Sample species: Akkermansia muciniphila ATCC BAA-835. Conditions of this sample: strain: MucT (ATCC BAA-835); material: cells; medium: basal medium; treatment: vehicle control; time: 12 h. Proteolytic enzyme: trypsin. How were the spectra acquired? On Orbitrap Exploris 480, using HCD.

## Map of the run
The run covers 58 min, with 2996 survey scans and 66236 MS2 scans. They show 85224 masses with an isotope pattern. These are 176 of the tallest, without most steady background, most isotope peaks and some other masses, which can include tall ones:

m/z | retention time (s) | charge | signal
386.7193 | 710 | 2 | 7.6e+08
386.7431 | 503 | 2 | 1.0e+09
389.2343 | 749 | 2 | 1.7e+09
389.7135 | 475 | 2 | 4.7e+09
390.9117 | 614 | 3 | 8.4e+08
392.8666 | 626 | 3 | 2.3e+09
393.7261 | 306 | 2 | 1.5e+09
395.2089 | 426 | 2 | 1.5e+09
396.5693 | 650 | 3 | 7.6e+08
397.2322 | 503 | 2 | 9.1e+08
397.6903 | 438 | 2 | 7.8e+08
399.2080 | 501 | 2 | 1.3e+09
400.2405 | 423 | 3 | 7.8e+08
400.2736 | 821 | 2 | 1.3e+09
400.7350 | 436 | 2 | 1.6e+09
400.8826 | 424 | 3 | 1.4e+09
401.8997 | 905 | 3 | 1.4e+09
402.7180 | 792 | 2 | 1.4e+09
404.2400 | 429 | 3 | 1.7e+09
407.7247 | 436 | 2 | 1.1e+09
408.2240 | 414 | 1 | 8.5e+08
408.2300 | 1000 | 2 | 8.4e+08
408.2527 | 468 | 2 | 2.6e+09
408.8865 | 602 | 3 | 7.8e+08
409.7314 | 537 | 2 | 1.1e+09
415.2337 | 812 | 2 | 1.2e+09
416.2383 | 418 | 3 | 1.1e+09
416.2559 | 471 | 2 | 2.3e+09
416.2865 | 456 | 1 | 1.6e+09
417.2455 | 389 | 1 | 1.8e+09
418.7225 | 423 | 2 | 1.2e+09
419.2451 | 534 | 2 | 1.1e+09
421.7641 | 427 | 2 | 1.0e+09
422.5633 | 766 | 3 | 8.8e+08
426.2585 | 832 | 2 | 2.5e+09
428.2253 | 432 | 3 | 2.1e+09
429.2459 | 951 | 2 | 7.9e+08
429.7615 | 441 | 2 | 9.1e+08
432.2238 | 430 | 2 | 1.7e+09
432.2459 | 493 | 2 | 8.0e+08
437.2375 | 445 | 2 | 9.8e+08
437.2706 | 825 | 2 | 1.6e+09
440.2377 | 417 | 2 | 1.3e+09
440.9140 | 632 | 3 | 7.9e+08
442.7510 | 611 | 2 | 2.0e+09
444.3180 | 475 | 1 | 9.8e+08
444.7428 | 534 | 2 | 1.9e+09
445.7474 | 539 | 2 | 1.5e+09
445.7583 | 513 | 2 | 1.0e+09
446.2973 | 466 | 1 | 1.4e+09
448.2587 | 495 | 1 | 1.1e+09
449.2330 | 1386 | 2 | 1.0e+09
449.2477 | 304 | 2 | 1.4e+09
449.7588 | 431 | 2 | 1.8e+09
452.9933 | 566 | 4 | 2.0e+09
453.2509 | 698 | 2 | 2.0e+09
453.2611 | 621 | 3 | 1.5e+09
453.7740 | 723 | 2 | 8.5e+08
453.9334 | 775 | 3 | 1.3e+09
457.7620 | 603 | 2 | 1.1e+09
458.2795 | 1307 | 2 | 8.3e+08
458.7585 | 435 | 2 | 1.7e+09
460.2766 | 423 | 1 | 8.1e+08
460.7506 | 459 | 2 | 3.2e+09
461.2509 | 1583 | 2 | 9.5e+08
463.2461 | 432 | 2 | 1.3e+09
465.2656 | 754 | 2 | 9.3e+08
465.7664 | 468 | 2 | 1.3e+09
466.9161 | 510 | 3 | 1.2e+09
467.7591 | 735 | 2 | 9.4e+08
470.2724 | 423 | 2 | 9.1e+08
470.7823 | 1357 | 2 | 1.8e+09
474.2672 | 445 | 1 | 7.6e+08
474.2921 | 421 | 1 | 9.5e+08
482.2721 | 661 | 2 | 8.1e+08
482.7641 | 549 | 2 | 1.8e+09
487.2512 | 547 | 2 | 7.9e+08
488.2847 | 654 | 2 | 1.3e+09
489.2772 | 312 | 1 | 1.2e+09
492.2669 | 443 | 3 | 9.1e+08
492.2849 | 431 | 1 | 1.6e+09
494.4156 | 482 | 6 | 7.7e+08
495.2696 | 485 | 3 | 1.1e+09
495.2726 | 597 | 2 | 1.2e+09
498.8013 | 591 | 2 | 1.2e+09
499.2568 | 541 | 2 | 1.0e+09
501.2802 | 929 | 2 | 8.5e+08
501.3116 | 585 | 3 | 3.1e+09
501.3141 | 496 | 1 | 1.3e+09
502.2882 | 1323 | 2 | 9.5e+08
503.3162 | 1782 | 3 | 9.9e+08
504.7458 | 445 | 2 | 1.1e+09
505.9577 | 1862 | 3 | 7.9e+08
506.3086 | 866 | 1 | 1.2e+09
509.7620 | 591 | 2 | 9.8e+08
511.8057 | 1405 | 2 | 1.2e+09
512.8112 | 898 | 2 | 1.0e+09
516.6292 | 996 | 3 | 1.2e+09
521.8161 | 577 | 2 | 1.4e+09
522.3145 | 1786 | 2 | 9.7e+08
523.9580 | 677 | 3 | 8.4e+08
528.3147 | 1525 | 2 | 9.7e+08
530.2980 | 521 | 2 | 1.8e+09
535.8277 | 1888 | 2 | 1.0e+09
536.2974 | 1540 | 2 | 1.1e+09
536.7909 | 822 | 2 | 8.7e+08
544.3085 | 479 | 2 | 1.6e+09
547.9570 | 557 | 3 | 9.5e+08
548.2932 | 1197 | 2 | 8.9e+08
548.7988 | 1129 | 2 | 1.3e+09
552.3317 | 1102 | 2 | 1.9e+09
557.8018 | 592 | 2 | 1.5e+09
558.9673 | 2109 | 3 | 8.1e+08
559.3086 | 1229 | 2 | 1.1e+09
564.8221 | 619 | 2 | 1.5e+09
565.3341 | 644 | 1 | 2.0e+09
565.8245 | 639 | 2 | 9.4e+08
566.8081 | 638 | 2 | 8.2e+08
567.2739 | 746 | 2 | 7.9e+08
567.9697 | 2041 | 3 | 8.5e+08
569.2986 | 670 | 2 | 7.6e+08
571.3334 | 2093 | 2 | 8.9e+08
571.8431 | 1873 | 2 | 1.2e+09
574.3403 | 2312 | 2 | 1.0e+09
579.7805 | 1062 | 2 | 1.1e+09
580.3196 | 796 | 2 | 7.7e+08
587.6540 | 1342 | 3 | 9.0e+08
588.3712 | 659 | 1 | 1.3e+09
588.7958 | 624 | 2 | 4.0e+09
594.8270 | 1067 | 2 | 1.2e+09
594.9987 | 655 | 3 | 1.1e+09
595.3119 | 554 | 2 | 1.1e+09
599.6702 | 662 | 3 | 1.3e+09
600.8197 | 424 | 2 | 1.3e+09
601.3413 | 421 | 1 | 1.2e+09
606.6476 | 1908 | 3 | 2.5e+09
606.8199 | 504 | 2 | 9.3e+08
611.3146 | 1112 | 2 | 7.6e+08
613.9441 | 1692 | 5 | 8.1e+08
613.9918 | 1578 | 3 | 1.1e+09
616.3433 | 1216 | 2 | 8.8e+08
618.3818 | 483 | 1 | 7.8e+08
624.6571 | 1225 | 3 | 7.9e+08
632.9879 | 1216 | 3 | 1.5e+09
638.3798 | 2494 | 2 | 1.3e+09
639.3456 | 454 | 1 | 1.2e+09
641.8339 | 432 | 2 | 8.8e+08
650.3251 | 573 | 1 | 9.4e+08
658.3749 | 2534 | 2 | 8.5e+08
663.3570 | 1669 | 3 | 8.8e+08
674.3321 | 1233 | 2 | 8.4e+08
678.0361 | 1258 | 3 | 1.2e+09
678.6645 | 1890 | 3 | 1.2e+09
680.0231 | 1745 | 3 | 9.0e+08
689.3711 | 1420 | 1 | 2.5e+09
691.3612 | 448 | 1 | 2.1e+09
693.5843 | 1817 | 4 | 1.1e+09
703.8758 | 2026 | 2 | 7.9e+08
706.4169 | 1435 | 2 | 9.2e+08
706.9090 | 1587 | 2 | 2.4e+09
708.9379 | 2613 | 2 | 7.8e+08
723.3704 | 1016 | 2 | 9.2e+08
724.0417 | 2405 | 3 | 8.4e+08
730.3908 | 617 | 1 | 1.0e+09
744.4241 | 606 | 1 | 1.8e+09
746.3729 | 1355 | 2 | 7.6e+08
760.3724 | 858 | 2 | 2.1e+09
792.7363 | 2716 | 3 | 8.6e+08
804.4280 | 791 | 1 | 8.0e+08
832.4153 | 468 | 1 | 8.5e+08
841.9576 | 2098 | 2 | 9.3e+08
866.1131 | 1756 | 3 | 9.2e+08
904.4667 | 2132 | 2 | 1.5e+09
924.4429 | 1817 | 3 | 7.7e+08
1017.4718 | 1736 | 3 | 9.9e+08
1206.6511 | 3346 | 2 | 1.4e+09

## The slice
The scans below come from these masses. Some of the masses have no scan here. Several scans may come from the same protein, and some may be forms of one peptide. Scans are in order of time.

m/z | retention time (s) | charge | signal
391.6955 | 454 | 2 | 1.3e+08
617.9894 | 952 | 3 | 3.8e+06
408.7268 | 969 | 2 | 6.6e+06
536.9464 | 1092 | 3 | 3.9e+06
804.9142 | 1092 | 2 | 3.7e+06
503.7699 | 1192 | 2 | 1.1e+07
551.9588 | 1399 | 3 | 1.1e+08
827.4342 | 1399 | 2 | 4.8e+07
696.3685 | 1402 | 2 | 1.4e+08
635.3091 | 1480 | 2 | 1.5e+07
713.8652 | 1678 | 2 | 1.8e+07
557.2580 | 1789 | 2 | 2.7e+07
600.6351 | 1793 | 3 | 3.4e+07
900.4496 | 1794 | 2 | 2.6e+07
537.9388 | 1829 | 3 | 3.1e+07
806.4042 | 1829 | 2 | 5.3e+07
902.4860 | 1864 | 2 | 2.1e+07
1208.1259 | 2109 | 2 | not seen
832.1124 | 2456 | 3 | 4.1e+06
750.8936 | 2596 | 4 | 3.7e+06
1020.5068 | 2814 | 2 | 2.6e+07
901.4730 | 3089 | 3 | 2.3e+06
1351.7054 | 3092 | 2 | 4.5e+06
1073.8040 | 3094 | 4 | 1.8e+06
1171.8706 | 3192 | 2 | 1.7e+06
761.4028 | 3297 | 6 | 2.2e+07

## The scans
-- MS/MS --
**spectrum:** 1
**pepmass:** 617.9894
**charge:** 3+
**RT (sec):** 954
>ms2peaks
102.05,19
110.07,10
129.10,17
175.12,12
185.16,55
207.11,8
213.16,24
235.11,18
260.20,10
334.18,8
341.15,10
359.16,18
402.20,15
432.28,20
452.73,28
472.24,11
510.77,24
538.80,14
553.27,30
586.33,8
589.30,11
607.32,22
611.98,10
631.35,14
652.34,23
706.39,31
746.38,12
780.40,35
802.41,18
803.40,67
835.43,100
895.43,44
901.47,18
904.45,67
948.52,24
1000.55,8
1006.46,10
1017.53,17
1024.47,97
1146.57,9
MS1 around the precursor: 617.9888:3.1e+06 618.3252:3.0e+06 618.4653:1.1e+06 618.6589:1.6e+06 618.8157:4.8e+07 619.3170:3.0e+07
Peptide call: SRVYTVEITGDEQKAR, probability 0.99
From: Uncharacterized protein (Amuc_0533, B2UP01)
Peak labels: y1 (175.12); y5 (631.35); y6 (746.38); y7 (803.40); y7++ (402.20); y8 (904.45); y8++ (452.73); y9 (1017.53); y10 (1146.57); b5 (607.32); b6 (706.39); b7 (835.43); b8 (948.52); parent-H2O+++ (611.98); imm E (102.05)
Looks chimeric with: LVEDGAVYQSR [z=2] - b2 (213.16); y4 (553.27); y5 (652.34); y7 (780.40); y8 (895.43); y9 (1024.47)

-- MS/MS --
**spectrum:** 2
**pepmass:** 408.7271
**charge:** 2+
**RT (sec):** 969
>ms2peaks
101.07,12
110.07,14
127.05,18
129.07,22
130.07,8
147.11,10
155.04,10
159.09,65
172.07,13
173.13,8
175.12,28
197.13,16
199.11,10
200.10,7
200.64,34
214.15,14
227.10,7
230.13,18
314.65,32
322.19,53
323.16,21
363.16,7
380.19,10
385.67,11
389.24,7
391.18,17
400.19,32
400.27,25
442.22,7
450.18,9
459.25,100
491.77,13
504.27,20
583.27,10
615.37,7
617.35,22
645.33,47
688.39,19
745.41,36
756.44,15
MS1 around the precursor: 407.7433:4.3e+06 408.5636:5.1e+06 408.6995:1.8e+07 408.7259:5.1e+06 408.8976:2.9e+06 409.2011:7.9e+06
Peptide call: AGALDLEK, probability 0.99
From: Uncharacterized protein (Amuc_0533, B2UP01)
Peak labels: y1 (147.11); y3 (389.24); y4 (504.27); y5 (617.35); y6 (688.39); y7 (745.41); b2 (129.07); b3 (200.10); a2 (101.07)

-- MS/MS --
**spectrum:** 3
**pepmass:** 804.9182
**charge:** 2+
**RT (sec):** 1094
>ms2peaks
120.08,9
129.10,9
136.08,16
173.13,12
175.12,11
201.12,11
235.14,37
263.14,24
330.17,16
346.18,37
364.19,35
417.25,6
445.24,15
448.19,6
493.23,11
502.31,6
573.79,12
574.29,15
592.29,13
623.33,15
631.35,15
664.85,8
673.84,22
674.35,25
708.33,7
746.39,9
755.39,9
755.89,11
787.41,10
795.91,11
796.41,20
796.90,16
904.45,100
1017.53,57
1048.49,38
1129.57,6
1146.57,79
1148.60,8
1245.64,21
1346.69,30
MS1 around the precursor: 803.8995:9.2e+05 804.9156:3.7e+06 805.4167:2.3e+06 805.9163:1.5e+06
Compared with scan 1, the neutral mass is about 243.12 Da lighter. Shared peaks include scan 1's y1, y5, y6, y8, y9 and y10. Shifted by that mass: scan 1's b7 to 592.29 (b5 here).
Peptide call: VYTVEITGDEQKAR, probability 0.99
From: Uncharacterized protein (Amuc_0533, B2UP01)
Peak labels: y1 (175.12); y4 (502.31); y5 (631.35); y6 (746.39); y8 (904.45); y9 (1017.53); y10 (1146.57); y10++ (573.79); y11 (1245.64); y11++ (623.33); y12 (1346.69); y12++ (673.84); y13++ (755.39); b2 (263.14); b3 (364.19); b5 (592.29); y10-NH3 (1129.57); y12-H2O++ (664.85); b3-H2O (346.18); b4-H2O (445.24); b5-H2O (574.29); a2 (235.14); parent-H2O++ (795.91); parent-NH3++ (796.41); TV-CO internal (173.13); TV internal (201.12); TVE internal (330.17); imm Y (136.08); y13++ isotope (755.89)

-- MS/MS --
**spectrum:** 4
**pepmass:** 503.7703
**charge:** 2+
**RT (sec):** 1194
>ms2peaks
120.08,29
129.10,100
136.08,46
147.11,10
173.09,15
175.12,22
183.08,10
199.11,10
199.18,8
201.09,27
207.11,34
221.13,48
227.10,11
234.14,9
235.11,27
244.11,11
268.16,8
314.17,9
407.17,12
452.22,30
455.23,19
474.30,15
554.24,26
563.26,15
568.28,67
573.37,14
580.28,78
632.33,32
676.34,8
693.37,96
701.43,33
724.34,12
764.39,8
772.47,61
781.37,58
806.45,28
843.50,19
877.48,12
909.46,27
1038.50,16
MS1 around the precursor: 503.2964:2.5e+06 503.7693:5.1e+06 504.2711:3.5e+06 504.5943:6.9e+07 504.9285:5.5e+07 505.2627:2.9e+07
Peptide call: EAILQNYR, probability 0.99
From: Uncharacterized protein (Amuc_0533, B2UP01)
Peak labels: y1 (175.12); y3 (452.22); y4 (580.28); y5 (693.37); y6 (806.45); y7 (877.48); b2 (201.09); b3 (314.17); y4-NH3 (563.26); y5-NH3 (676.34); b2-H2O (183.08); a2 (173.09); imm Y (136.08)
Looks chimeric with: TFKPEKGGLFCER [z=3] - y3 (407.17); y4 (554.24); y6 (724.34); y7 (781.37); y8 (909.46); y9 (1038.50)

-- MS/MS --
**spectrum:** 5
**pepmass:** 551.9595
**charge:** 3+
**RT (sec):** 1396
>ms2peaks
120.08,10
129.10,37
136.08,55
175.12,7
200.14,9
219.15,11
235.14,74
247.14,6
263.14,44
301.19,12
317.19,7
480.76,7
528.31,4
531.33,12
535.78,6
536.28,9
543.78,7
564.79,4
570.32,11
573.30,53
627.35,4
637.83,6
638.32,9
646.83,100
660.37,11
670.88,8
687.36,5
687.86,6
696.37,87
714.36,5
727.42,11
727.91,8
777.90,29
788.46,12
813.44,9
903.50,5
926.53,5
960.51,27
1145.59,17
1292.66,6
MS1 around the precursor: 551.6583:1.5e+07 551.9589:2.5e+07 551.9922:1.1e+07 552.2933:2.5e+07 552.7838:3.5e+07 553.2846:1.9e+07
Peptide call: VYVFGQGDKETLAAR, probability 0.99
From: Uncharacterized protein (Amuc_0533, B2UP01)
Peak labels: y1 (175.12); y3 (317.19); y5 (531.33); y6 (660.37); y7 (788.46); y9 (960.51); y9++ (480.76); y11 (1145.59); y11++ (573.30); y12 (1292.66); y12++ (646.83); y13++ (696.37); y14++ (777.90); b2 (263.14); y10-H2O++ (535.78); y10-NH3++ (536.28); y11-NH3++ (564.79); y12-H2O++ (637.83); y12-NH3++ (638.32); y13-H2O++ (687.36); y13-NH3++ (687.86); a2 (235.14); VF-CO internal (219.15); VF internal (247.14); imm F (120.08); imm Y (136.08)
Looks chimeric with: AKISLDVLDKPATPGK [z=3] - b2 (200.14); y3 (301.19); y6 (570.32); y8 (813.44); y9 (926.53)

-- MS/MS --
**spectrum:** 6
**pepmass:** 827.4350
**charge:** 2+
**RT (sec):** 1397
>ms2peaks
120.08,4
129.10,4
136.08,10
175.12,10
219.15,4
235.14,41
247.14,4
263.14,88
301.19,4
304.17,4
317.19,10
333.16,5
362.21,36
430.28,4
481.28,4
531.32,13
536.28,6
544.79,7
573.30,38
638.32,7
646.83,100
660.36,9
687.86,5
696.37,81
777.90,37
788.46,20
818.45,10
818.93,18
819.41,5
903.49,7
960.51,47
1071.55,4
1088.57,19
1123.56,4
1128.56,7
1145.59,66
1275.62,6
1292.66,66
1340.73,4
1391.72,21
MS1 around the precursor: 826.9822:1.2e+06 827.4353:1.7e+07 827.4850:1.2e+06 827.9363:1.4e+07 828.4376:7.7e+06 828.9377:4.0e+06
Same neutral mass as scan 5, in a different charge state and at about the same time. The peaks in common include that scan's y7, y9, y11, y11++, y12, y12++, y13++ and y14++.
Peptide call: VYVFGQGDKETLAAR, probability 0.99
From: Uncharacterized protein (Amuc_0533, B2UP01)
Peak labels: y1 (175.12); y3 (317.19); y4 (430.28); y5 (531.32); y6 (660.36); y7 (788.46); y8 (903.49); y9 (960.51); y10 (1088.57); y10++ (544.79); y11 (1145.59); y11++ (573.30); y12 (1292.66); y12++ (646.83); y13 (1391.72); y13++ (696.37); y14++ (777.90); b2 (263.14); b3 (362.21); y10-NH3 (1071.55); y10-NH3++ (536.28); y11-NH3 (1128.56); y12-NH3 (1275.62); y12-NH3++ (638.32); a2 (235.14); parent-NH3++ (818.93); VF-CO internal (219.15); VF internal (247.14); FGQ internal (333.16); imm F (120.08); imm Y (136.08)

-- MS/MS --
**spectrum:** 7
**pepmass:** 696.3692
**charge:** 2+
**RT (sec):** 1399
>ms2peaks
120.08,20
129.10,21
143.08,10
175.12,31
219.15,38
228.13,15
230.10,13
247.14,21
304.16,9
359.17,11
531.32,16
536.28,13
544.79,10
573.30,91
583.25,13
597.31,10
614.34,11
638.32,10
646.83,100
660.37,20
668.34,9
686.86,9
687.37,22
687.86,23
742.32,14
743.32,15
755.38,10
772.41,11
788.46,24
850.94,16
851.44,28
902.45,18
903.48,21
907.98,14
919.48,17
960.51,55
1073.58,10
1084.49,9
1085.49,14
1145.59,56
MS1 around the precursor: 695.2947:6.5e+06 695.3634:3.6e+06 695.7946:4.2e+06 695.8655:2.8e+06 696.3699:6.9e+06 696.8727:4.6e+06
Relative to scan 6, this peptide measures about 262.13 Da lighter. Recurring here: that scan's y5, y6, y7, y9, y10++, y11, y11++ and y12++.
Peptide call: VFGQGDKETLAAR, probability 0.99
From: Uncharacterized protein (Amuc_0533, B2UP01)
Peak labels: y1 (175.12); y5 (531.32); y6 (660.37); y7 (788.46); y9 (960.51); y10++ (544.79); y11 (1145.59); y11++ (573.30); y12++ (646.83); b2 (247.14); b3 (304.16); y10-NH3++ (536.28); y12-NH3++ (638.32); a2 (219.15); parent-H2O++ (687.37); parent-NH3++ (687.86); AA internal (143.08); imm F (120.08)

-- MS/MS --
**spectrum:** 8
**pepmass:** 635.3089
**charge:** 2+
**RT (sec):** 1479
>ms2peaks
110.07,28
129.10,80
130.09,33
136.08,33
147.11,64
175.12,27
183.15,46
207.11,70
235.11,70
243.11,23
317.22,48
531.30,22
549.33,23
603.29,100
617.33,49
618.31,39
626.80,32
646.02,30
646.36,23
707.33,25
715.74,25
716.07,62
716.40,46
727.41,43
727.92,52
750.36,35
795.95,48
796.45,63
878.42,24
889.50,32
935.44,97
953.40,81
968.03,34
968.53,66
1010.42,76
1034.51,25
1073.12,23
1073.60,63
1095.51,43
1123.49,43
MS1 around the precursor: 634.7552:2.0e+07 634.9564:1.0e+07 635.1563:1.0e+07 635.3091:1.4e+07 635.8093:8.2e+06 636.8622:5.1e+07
Peptide call: RNMGFTMDGLK, probability 0.90
From: Uncharacterized protein (Amuc_0533, B2UP01)
Peak labels: y1 (147.11); y3 (317.22); b6 (707.33); b8 (953.40); b9 (1010.42); b10 (1123.49); y1-H2O (129.10); y1-NH3 (130.09); a10 (1095.51); parent-NH3++ (626.80)

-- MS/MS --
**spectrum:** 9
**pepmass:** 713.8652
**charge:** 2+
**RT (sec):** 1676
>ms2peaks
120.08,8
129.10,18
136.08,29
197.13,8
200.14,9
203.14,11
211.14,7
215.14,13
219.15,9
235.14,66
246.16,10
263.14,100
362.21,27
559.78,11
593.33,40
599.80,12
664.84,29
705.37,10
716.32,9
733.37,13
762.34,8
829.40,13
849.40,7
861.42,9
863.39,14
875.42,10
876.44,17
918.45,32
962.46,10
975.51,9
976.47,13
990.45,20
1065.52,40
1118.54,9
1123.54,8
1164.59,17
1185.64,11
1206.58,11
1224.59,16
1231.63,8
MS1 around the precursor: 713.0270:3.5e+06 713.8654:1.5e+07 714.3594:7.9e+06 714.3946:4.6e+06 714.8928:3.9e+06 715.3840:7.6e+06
Against scan 6, the neutral mass is about 227.14 Da lighter. Shared peaks include that scan's b2 and b3. Moved by the same mass: scan 6's y4 to 203.14 (y2 here), y9 to 733.37 (y7 here), y11 to 918.45 (y9 here), y12 to 1065.52 (y10 here), y13 to 1164.59 (y11 here).
Peptide call: VYVFGQGDKETLA, probability 0.99
From: Uncharacterized protein (Amuc_0533, B2UP01)
Peak labels: y2 (203.14); y7 (733.37); y9 (918.45); y10 (1065.52); y11 (1164.59); b2 (263.14); b3 (362.21); b10 (1123.54); b11 (1224.59); b11-H2O (1206.58); a2 (235.14); TL-H2O internal (197.13); TL internal (215.14); imm F (120.08); imm Y (136.08)

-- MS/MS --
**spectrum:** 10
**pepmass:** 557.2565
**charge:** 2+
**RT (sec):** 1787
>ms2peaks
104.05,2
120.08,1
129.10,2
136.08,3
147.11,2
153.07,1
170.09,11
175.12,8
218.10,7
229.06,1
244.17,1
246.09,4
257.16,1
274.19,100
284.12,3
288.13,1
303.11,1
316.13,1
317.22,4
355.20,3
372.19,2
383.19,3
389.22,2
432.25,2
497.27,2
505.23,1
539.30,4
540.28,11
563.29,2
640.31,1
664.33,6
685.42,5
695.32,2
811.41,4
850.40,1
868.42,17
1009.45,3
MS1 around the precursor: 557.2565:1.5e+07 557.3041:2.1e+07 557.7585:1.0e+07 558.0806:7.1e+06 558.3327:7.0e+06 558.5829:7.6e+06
Peptide call: NMGFTMDGLK, probability 0.99
From: Uncharacterized protein (Amuc_0533, B2UP01)
Peak labels: y1 (147.11); y3 (317.22); y4 (432.25); y5 (563.29); y6 (664.33); y7 (811.41); y8 (868.42); b2 (246.09); b3 (303.11); y1-H2O (129.10); b2-NH3 (229.06); a2 (218.10); imm M (104.05); imm F (120.08)

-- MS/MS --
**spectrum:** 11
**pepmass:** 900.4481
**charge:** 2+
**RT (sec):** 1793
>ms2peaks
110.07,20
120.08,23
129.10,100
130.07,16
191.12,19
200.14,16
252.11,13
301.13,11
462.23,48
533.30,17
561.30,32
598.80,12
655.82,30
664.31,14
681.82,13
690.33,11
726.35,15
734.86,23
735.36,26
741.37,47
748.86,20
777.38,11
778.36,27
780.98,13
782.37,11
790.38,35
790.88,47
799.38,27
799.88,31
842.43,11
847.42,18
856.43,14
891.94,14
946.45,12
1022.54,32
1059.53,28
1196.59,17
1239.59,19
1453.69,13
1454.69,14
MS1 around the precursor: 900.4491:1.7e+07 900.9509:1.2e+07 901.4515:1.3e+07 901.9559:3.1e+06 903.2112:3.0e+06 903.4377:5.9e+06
Peptide call: FAKDVCNPAIHNWTIA, probability 0.99
From: Uncharacterized protein (Amuc_0533, B2UP01)
Peak labels: y6 (741.37); y9 (1022.54); y11 (1239.59); y13 (1453.69); b4 (462.23); b5 (561.30); b6 (664.31); b7 (778.36); b9 (946.45); b10 (1059.53); b11 (1196.59); b11++ (598.80); b12++ (655.82); b13++ (748.86); b14++ (799.38); b14-H2O++ (790.38); b14-NH3++ (790.88); b15-NH3++ (847.42); a2 (191.12); parent-NH3++ (891.94); AK internal (200.14); HN internal (252.11); NW internal (301.13); imm H (110.07); imm F (120.08); b14++ isotope (799.88); y13 isotope (1454.69)

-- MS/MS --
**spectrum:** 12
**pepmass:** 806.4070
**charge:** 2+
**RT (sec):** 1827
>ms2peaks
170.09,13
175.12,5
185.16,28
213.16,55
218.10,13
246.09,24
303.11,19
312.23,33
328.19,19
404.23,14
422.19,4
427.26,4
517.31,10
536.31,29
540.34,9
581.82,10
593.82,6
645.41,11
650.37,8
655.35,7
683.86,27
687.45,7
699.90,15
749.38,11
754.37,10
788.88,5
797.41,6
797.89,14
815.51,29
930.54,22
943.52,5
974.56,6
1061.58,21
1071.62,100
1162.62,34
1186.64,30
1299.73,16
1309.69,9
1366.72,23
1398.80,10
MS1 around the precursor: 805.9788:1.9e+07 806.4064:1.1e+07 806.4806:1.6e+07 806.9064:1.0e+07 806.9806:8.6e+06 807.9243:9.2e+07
Compared with scan 10, this peptide measures about 498.30 Da heavier. Recurring here: that scan's b2 and b3. Shifted by that mass: scan 10's y1 to 645.41 (y5 here), y3 to 815.51 (y7 here), y4 to 930.54 (y8 here), y5 to 1061.58 (y9 here), y6 to 1162.62 (y10 here).
Peptide call: NMGFTMDGLKITQR, probability 0.99
From: Uncharacterized protein (Amuc_0533, B2UP01)
Peak labels: y1 (175.12); y3 (404.23); y4 (517.31); y5 (645.41); y7 (815.51); y8 (930.54); y9 (1061.58); y10 (1162.62); y10++ (581.82); y11 (1309.69); y11++ (655.35); y12 (1366.72); y12++ (683.86); y13++ (749.38); b2 (246.09); b3 (303.11); a2 (218.10); parent-NH3++ (797.89)
Looks chimeric with: LVVLDPSAEGLRLTK [z=2] - b2 (213.16); b3 (312.23); b5 (540.34); y6 (687.45); y9 (974.56); y10 (1071.62); y11 (1186.64); y12 (1299.73); y13 (1398.80)

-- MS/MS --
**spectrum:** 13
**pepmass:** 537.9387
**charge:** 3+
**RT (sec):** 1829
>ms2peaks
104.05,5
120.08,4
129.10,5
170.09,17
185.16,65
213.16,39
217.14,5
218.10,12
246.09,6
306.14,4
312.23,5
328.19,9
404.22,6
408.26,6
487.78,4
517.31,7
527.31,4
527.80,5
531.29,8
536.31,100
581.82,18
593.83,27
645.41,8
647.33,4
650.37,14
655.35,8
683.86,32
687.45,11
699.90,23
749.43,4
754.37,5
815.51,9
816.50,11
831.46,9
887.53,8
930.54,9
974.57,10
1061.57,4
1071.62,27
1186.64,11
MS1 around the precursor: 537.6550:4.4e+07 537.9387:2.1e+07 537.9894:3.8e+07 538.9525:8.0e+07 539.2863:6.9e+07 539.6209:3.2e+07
The same neutral mass as scan 12, in a different charge state and at about the same time. Recurring here: scan 12's y4, y5, y7, y8, y9, y10++, y11++ and y12++.
Peptide call: NMGFTMDGLKITQR, probability 0.99
From: Uncharacterized protein (Amuc_0533, B2UP01)
Peak labels: y3 (404.22); y4 (517.31); y5 (645.41); y7 (815.51); y7++ (408.26); y8 (930.54); y9 (1061.57); y9++ (531.29); y10++ (581.82); y11++ (655.35); y12++ (683.86); b2 (246.09); a2 (218.10); GFT internal (306.14); imm M (104.05); imm F (120.08)
Looks chimeric with: LVVLDPSAEGLRLTK [z=3] - b2 (213.16); b3 (312.23); y6 (687.45); y7 (816.50); y8 (887.53); y9 (974.57); y10 (1071.62); y11 (1186.64)

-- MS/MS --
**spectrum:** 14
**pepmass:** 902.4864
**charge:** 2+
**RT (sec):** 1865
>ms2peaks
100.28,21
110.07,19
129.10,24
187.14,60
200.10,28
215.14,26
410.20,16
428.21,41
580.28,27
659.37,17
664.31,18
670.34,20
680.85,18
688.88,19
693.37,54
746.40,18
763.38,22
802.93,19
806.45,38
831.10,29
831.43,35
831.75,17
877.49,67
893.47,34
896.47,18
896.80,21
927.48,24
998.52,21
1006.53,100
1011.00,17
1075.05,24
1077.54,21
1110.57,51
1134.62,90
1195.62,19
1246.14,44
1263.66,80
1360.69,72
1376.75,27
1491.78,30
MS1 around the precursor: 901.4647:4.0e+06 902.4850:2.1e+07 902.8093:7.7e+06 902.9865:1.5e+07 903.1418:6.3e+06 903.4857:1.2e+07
Relative to scan 4, the neutral mass is about 797.43 Da heavier. Recurring here: that scan's y4, y5, y6 and y7. Shifted by that mass: that scan's b2 to 998.52 (b10 here).
Peptide call: AGALDLEKEAILQNYR, probability 0.99
From: Uncharacterized protein (Amuc_0533, B2UP01)
Peak labels: y4 (580.28); y5 (693.37); y6 (806.45); y7 (877.49); y8 (1006.53); y9 (1134.62); y10 (1263.66); y11 (1376.75); y11++ (688.88); y12 (1491.78); y12++ (746.40); y13++ (802.93); b3 (200.10); b5 (428.21); b7 (670.34); b9 (927.48); b10 (998.52); b5-H2O (410.20); parent-H2O++ (893.47)
Looks chimeric with: TITGIAKEIGHSHPSVSNIVGEMTAR [z=3] - b2 (215.14); y6 (664.31); y7 (763.38); y10 (1077.54); y13 (1360.69)

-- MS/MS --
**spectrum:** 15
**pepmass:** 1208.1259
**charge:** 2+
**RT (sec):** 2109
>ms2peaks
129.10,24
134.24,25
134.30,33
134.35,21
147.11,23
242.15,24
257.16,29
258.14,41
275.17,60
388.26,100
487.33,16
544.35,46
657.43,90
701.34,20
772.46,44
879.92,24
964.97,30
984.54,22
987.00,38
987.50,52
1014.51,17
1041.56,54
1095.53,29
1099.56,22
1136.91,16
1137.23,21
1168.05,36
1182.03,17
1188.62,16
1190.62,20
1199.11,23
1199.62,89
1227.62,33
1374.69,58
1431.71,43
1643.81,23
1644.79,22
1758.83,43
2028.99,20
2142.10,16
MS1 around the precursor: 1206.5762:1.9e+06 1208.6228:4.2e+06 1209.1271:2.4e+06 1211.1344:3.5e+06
Peptide call: ILTDEEIERQFGPDDLGVIQK, probability 0.99
From: phosphoglycolate phosphatase (Amuc_0718, B2UQ20)
Peak labels: y1 (147.11); y2 (275.17); y3 (388.26); y4 (487.33); y5 (544.35); y6 (657.43); y7 (772.46); y9 (984.54); y10 (1041.56); y11 (1188.62); y17++ (987.00); b6 (701.34); b9 (1099.56); b10 (1227.62); b11 (1374.69); b12 (1431.71); b14 (1643.81); b15 (1758.83); b15++ (879.92); b17++ (964.97); b18++ (1014.51); y1-H2O (129.10); y2-H2O (257.16); y2-NH3 (258.14); parent-H2O++ (1199.11); parent-NH3++ (1199.62); IQ internal (242.15); y17++ isotope (987.50)

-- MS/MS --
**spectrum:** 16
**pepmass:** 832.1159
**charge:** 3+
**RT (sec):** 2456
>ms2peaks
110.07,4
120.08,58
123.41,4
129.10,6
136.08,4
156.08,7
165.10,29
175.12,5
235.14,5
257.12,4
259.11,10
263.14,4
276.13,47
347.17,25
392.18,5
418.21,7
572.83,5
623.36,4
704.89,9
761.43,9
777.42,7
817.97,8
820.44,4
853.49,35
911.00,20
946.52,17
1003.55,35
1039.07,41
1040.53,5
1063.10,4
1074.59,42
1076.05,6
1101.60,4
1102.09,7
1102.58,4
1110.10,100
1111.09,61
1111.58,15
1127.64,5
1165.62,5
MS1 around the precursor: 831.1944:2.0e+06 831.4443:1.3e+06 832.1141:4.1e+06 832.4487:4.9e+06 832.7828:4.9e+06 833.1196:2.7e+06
Peptide call: FQAAANADALLYTPLNAGLTFRR, probability 0.99
From: Uncharacterized protein (Amuc_0533, B2UP01)
Peak labels: y1 (175.12); y10++ (572.83); y11++ (623.36); y12++ (704.89); y13++ (761.43); y14++ (817.97); y15++ (853.49); y16++ (911.00); y17++ (946.52); y18++ (1003.55); y19++ (1039.07); y20++ (1074.59); y21++ (1110.10); b2 (276.13); b3 (347.17); b4 (418.21); y10-NH3 (1127.64); y21-NH3++ (1101.60); y22-NH3++ (1165.62); b2-NH3 (259.11); AAN internal (257.12); imm F (120.08); imm Y (136.08); y21-NH3++ isotope (1102.09)

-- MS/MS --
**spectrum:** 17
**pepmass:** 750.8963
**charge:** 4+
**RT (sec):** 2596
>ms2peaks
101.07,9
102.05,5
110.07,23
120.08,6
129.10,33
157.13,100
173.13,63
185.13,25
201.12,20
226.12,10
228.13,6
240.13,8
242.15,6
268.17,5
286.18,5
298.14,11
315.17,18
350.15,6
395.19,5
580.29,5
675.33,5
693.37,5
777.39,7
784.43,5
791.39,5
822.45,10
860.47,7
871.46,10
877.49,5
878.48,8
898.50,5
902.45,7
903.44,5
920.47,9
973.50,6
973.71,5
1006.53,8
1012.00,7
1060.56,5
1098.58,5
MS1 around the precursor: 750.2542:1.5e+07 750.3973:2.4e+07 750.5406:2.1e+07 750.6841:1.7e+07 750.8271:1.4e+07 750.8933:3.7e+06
Compared with scan 14, the neutral mass is about 1196.60 Da heavier. Recurring here: that scan's y4, y5, y7 and y8.
Peptide call: GALFTIDYGMKAGALDLEKEAILQNYR, probability 0.90
From: Uncharacterized protein (Amuc_0533, B2UP01)
Peak labels: y4 (580.29); y5 (693.37); y7 (877.49); y8 (1006.53); y19++ (1060.56); y23+++ (871.46); y24+++ (920.47); b3 (242.15); y7-NH3 (860.47); a2 (101.07); imm E (102.05); imm F (120.08)

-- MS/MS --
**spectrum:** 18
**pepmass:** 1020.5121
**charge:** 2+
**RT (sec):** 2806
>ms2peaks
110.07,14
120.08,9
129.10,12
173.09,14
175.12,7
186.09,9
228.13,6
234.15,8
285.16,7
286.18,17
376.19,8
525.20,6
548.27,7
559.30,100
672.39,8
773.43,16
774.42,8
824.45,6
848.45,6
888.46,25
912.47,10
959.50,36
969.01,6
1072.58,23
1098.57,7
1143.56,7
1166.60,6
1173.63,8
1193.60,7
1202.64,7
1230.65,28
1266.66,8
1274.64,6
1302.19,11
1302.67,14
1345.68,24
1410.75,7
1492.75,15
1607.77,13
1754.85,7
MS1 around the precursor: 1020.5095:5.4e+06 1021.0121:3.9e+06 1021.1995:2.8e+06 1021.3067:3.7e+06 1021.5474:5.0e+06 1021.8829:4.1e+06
Peptide call: TAIFDFDGTLADTIPLC(+71.04)R, probability 0.35 / TAIFDFDGTLADTLPLC(+71.04)R, probability 0.35
These differ only by I and L, which have the same mass.
From: phosphoglycolate phosphatase (Amuc_0718, B2UQ20), if the peptide is right
Peak labels under the best match: y1 (175.12); y4 (559.30); y5 (672.39); y6 (773.43); y7 (888.46); y8 (959.50); y9 (1072.58); y10 (1173.63); y11 (1230.65); y12 (1345.68); y13 (1492.75); y14 (1607.77); y15 (1754.85); b2 (173.09); b3 (286.18); b5 (548.27); IFD internal (376.19); FDFD internal (525.20); imm F (120.08)

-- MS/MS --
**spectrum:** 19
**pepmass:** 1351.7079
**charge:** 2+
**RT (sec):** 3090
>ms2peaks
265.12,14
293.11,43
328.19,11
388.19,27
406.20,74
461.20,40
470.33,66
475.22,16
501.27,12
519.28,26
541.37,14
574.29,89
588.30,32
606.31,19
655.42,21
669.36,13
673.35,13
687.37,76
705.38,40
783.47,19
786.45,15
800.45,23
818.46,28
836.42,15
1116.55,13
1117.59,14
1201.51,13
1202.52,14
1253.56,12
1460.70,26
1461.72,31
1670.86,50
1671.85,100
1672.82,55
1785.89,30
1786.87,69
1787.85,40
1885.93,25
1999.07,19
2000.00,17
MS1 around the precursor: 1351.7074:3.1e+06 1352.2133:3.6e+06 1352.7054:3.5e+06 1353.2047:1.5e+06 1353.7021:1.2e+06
Peptide call: EYLLSVLVDPISQECTEQNAPILK, probability 0.99
From: Uncharacterized protein (Amuc_0533, B2UP01)
Peak labels: y4 (470.33); y5 (541.37); y6 (655.42); y7 (783.47); y13 (1460.70); y15 (1670.86); y16 (1785.89); b2 (293.11); b3 (406.20); b4 (519.28); b5 (606.31); b6 (705.38); b7 (818.46); b3-H2O (388.19); b4-H2O (501.27); b5-H2O (588.30); b6-H2O (687.37); b7-H2O (800.45); b15-H2O (1671.85); b15-NH3 (1672.82); a2 (265.12); LVD internal (328.19)

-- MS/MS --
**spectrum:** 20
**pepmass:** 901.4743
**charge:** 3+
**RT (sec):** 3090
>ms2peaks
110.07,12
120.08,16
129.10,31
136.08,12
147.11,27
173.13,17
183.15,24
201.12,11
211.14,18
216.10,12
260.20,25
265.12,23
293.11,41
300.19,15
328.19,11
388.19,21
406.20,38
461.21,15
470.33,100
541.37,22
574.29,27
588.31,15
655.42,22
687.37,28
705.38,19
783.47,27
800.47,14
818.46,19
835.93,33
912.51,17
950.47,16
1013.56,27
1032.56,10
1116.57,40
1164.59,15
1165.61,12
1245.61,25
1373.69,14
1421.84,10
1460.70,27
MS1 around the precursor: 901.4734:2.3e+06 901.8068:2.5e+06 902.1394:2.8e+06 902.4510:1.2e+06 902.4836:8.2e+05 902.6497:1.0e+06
The same neutral mass as scan 19, at another charge and at about the same time. The peaks in common include scan 19's b3, b6, b7, y4, y5, y6, y7 and y13.
Peptide call: EYLLSVLVDPISQECTEQNAPILK, probability 0.99
From: Uncharacterized protein (Amuc_0533, B2UP01)
Peak labels: y1 (147.11); y2 (260.20); y4 (470.33); y5 (541.37); y6 (655.42); y7 (783.47); y8 (912.51); y9 (1013.56); y10 (1116.57); y11 (1245.61); y12 (1373.69); y13 (1460.70); y15++ (835.93); b2 (293.11); b3 (406.20); b6 (705.38); b7 (818.46); b9 (1032.56); y1-H2O (129.10); b3-H2O (388.19); b5-H2O (588.31); b6-H2O (687.37); b7-H2O (800.47); a2 (265.12); LS-CO internal (173.13); PI-CO internal (183.15); LS internal (201.12); PI internal (211.14); SQ internal (216.10); LSV internal (300.19); LVD internal (328.19); imm Y (136.08)

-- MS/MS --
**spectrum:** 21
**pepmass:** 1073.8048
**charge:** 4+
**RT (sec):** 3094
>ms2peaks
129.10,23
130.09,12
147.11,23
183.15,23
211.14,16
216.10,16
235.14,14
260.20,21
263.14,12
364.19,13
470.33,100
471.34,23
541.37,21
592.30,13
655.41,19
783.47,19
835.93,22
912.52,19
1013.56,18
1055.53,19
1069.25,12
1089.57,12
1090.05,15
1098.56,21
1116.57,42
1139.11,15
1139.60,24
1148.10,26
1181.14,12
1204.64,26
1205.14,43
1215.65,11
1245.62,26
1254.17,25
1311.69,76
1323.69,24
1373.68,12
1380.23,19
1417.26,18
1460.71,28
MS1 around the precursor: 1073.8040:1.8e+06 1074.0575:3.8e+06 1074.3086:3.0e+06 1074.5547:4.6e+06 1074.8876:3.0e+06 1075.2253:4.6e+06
Compared with scan 19, the neutral mass is about 1589.79 Da heavier. Recurring here: scan 19's y4, y5, y6, y7 and y13.
Peptide call: VYTVEITGDEQKAREYLLSVLVDPISQECTEQNAPILK, probability 0.99
From: Uncharacterized protein (Amuc_0533, B2UP01)
Peak labels: y1 (147.11); y2 (260.20); y4 (470.33); y5 (541.37); y6 (655.41); y7 (783.47); y8 (912.52); y9 (1013.56); y10 (1116.57); y11 (1245.62); y12 (1373.68); y13 (1460.71); y15++ (835.93); b2 (263.14); b3 (364.19); b5 (592.30); b19++ (1098.56); b20++ (1148.10); b21++ (1204.64); b22++ (1254.17); b23++ (1311.69); y1-H2O (129.10); y1-NH3 (130.09); b19-H2O++ (1089.57); b19-NH3++ (1090.05); a2 (235.14); PI-CO internal (183.15); PI internal (211.14); SQ internal (216.10); b21++ isotope (1205.14)

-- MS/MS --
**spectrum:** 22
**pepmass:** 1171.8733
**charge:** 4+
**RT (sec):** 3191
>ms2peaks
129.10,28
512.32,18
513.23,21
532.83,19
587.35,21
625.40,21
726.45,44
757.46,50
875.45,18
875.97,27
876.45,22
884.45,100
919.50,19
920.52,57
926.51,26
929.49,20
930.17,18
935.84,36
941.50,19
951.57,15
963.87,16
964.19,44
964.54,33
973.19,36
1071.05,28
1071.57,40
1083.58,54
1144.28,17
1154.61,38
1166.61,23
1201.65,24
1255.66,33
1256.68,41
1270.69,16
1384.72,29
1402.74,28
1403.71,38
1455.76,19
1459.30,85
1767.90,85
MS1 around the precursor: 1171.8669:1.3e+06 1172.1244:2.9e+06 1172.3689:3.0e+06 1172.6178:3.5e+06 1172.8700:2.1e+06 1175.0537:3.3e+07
Peptide call: unidentified

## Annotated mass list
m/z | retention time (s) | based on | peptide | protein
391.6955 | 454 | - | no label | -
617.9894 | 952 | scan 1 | SRVYTVEITGDEQKAR | Uncharacterized protein (B2UP01)
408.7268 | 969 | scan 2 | AGALDLEK | Uncharacterized protein (B2UP01)
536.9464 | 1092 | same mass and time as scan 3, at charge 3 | VYTVEITGDEQKAR | Uncharacterized protein (B2UP01)
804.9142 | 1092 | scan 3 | VYTVEITGDEQKAR | Uncharacterized protein (B2UP01)
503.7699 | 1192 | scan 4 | EAILQNYR | Uncharacterized protein (B2UP01)
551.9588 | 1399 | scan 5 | VYVFGQGDKETLAAR | Uncharacterized protein (B2UP01)
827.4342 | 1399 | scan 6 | VYVFGQGDKETLAAR | Uncharacterized protein (B2UP01)
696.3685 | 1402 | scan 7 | VFGQGDKETLAAR | Uncharacterized protein (B2UP01)
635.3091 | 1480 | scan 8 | RNMGFTMDGLK | Uncharacterized protein (B2UP01)
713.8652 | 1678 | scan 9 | VYVFGQGDKETLA | Uncharacterized protein (B2UP01)
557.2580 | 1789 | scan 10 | NMGFTMDGLK | Uncharacterized protein (B2UP01)
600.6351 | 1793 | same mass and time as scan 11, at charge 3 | FAKDVCNPAIHNWTIA | Uncharacterized protein (B2UP01)
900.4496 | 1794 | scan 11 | FAKDVCNPAIHNWTIA | Uncharacterized protein (B2UP01)
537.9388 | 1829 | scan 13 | NMGFTMDGLKITQR | Uncharacterized protein (B2UP01)
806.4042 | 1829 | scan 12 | NMGFTMDGLKITQR | Uncharacterized protein (B2UP01)
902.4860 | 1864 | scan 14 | AGALDLEKEAILQNYR | Uncharacterized protein (B2UP01)
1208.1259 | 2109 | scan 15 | ILTDEEIERQFGPDDLGVIQK | phosphoglycolate phosphatase (B2UQ20)
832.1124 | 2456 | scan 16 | FQAAANADALLYTPLNAGLTFRR | Uncharacterized protein (B2UP01)
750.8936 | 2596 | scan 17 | GALFTIDYGMKAGALDLEKEAILQNYR | Uncharacterized protein (B2UP01)
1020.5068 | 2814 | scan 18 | TAIFDFDGTLADTIPLC(+71.04)R (only a guess) | phosphoglycolate phosphatase (B2UQ20), if the peptide is right
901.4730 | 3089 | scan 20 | EYLLSVLVDPISQECTEQNAPILK | Uncharacterized protein (B2UP01)
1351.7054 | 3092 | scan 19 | EYLLSVLVDPISQECTEQNAPILK | Uncharacterized protein (B2UP01)
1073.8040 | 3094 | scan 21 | VYTVEITGDEQKAREYLLSVLVDPISQECTEQNAPILK | Uncharacterized protein (B2UP01)
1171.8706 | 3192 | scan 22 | no label | -
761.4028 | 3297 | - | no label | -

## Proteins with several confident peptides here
- Scans 1, 2, 3, 4, 5, 6, 7, 8, 9, 10, 11, 12, 13, 14, 16, 17, 19, 20 and 21: 16 peptides of Uncharacterized protein (Amuc_0533, B2UP01). These scans cover residues 30-119 and 122-167 of its 167 residues.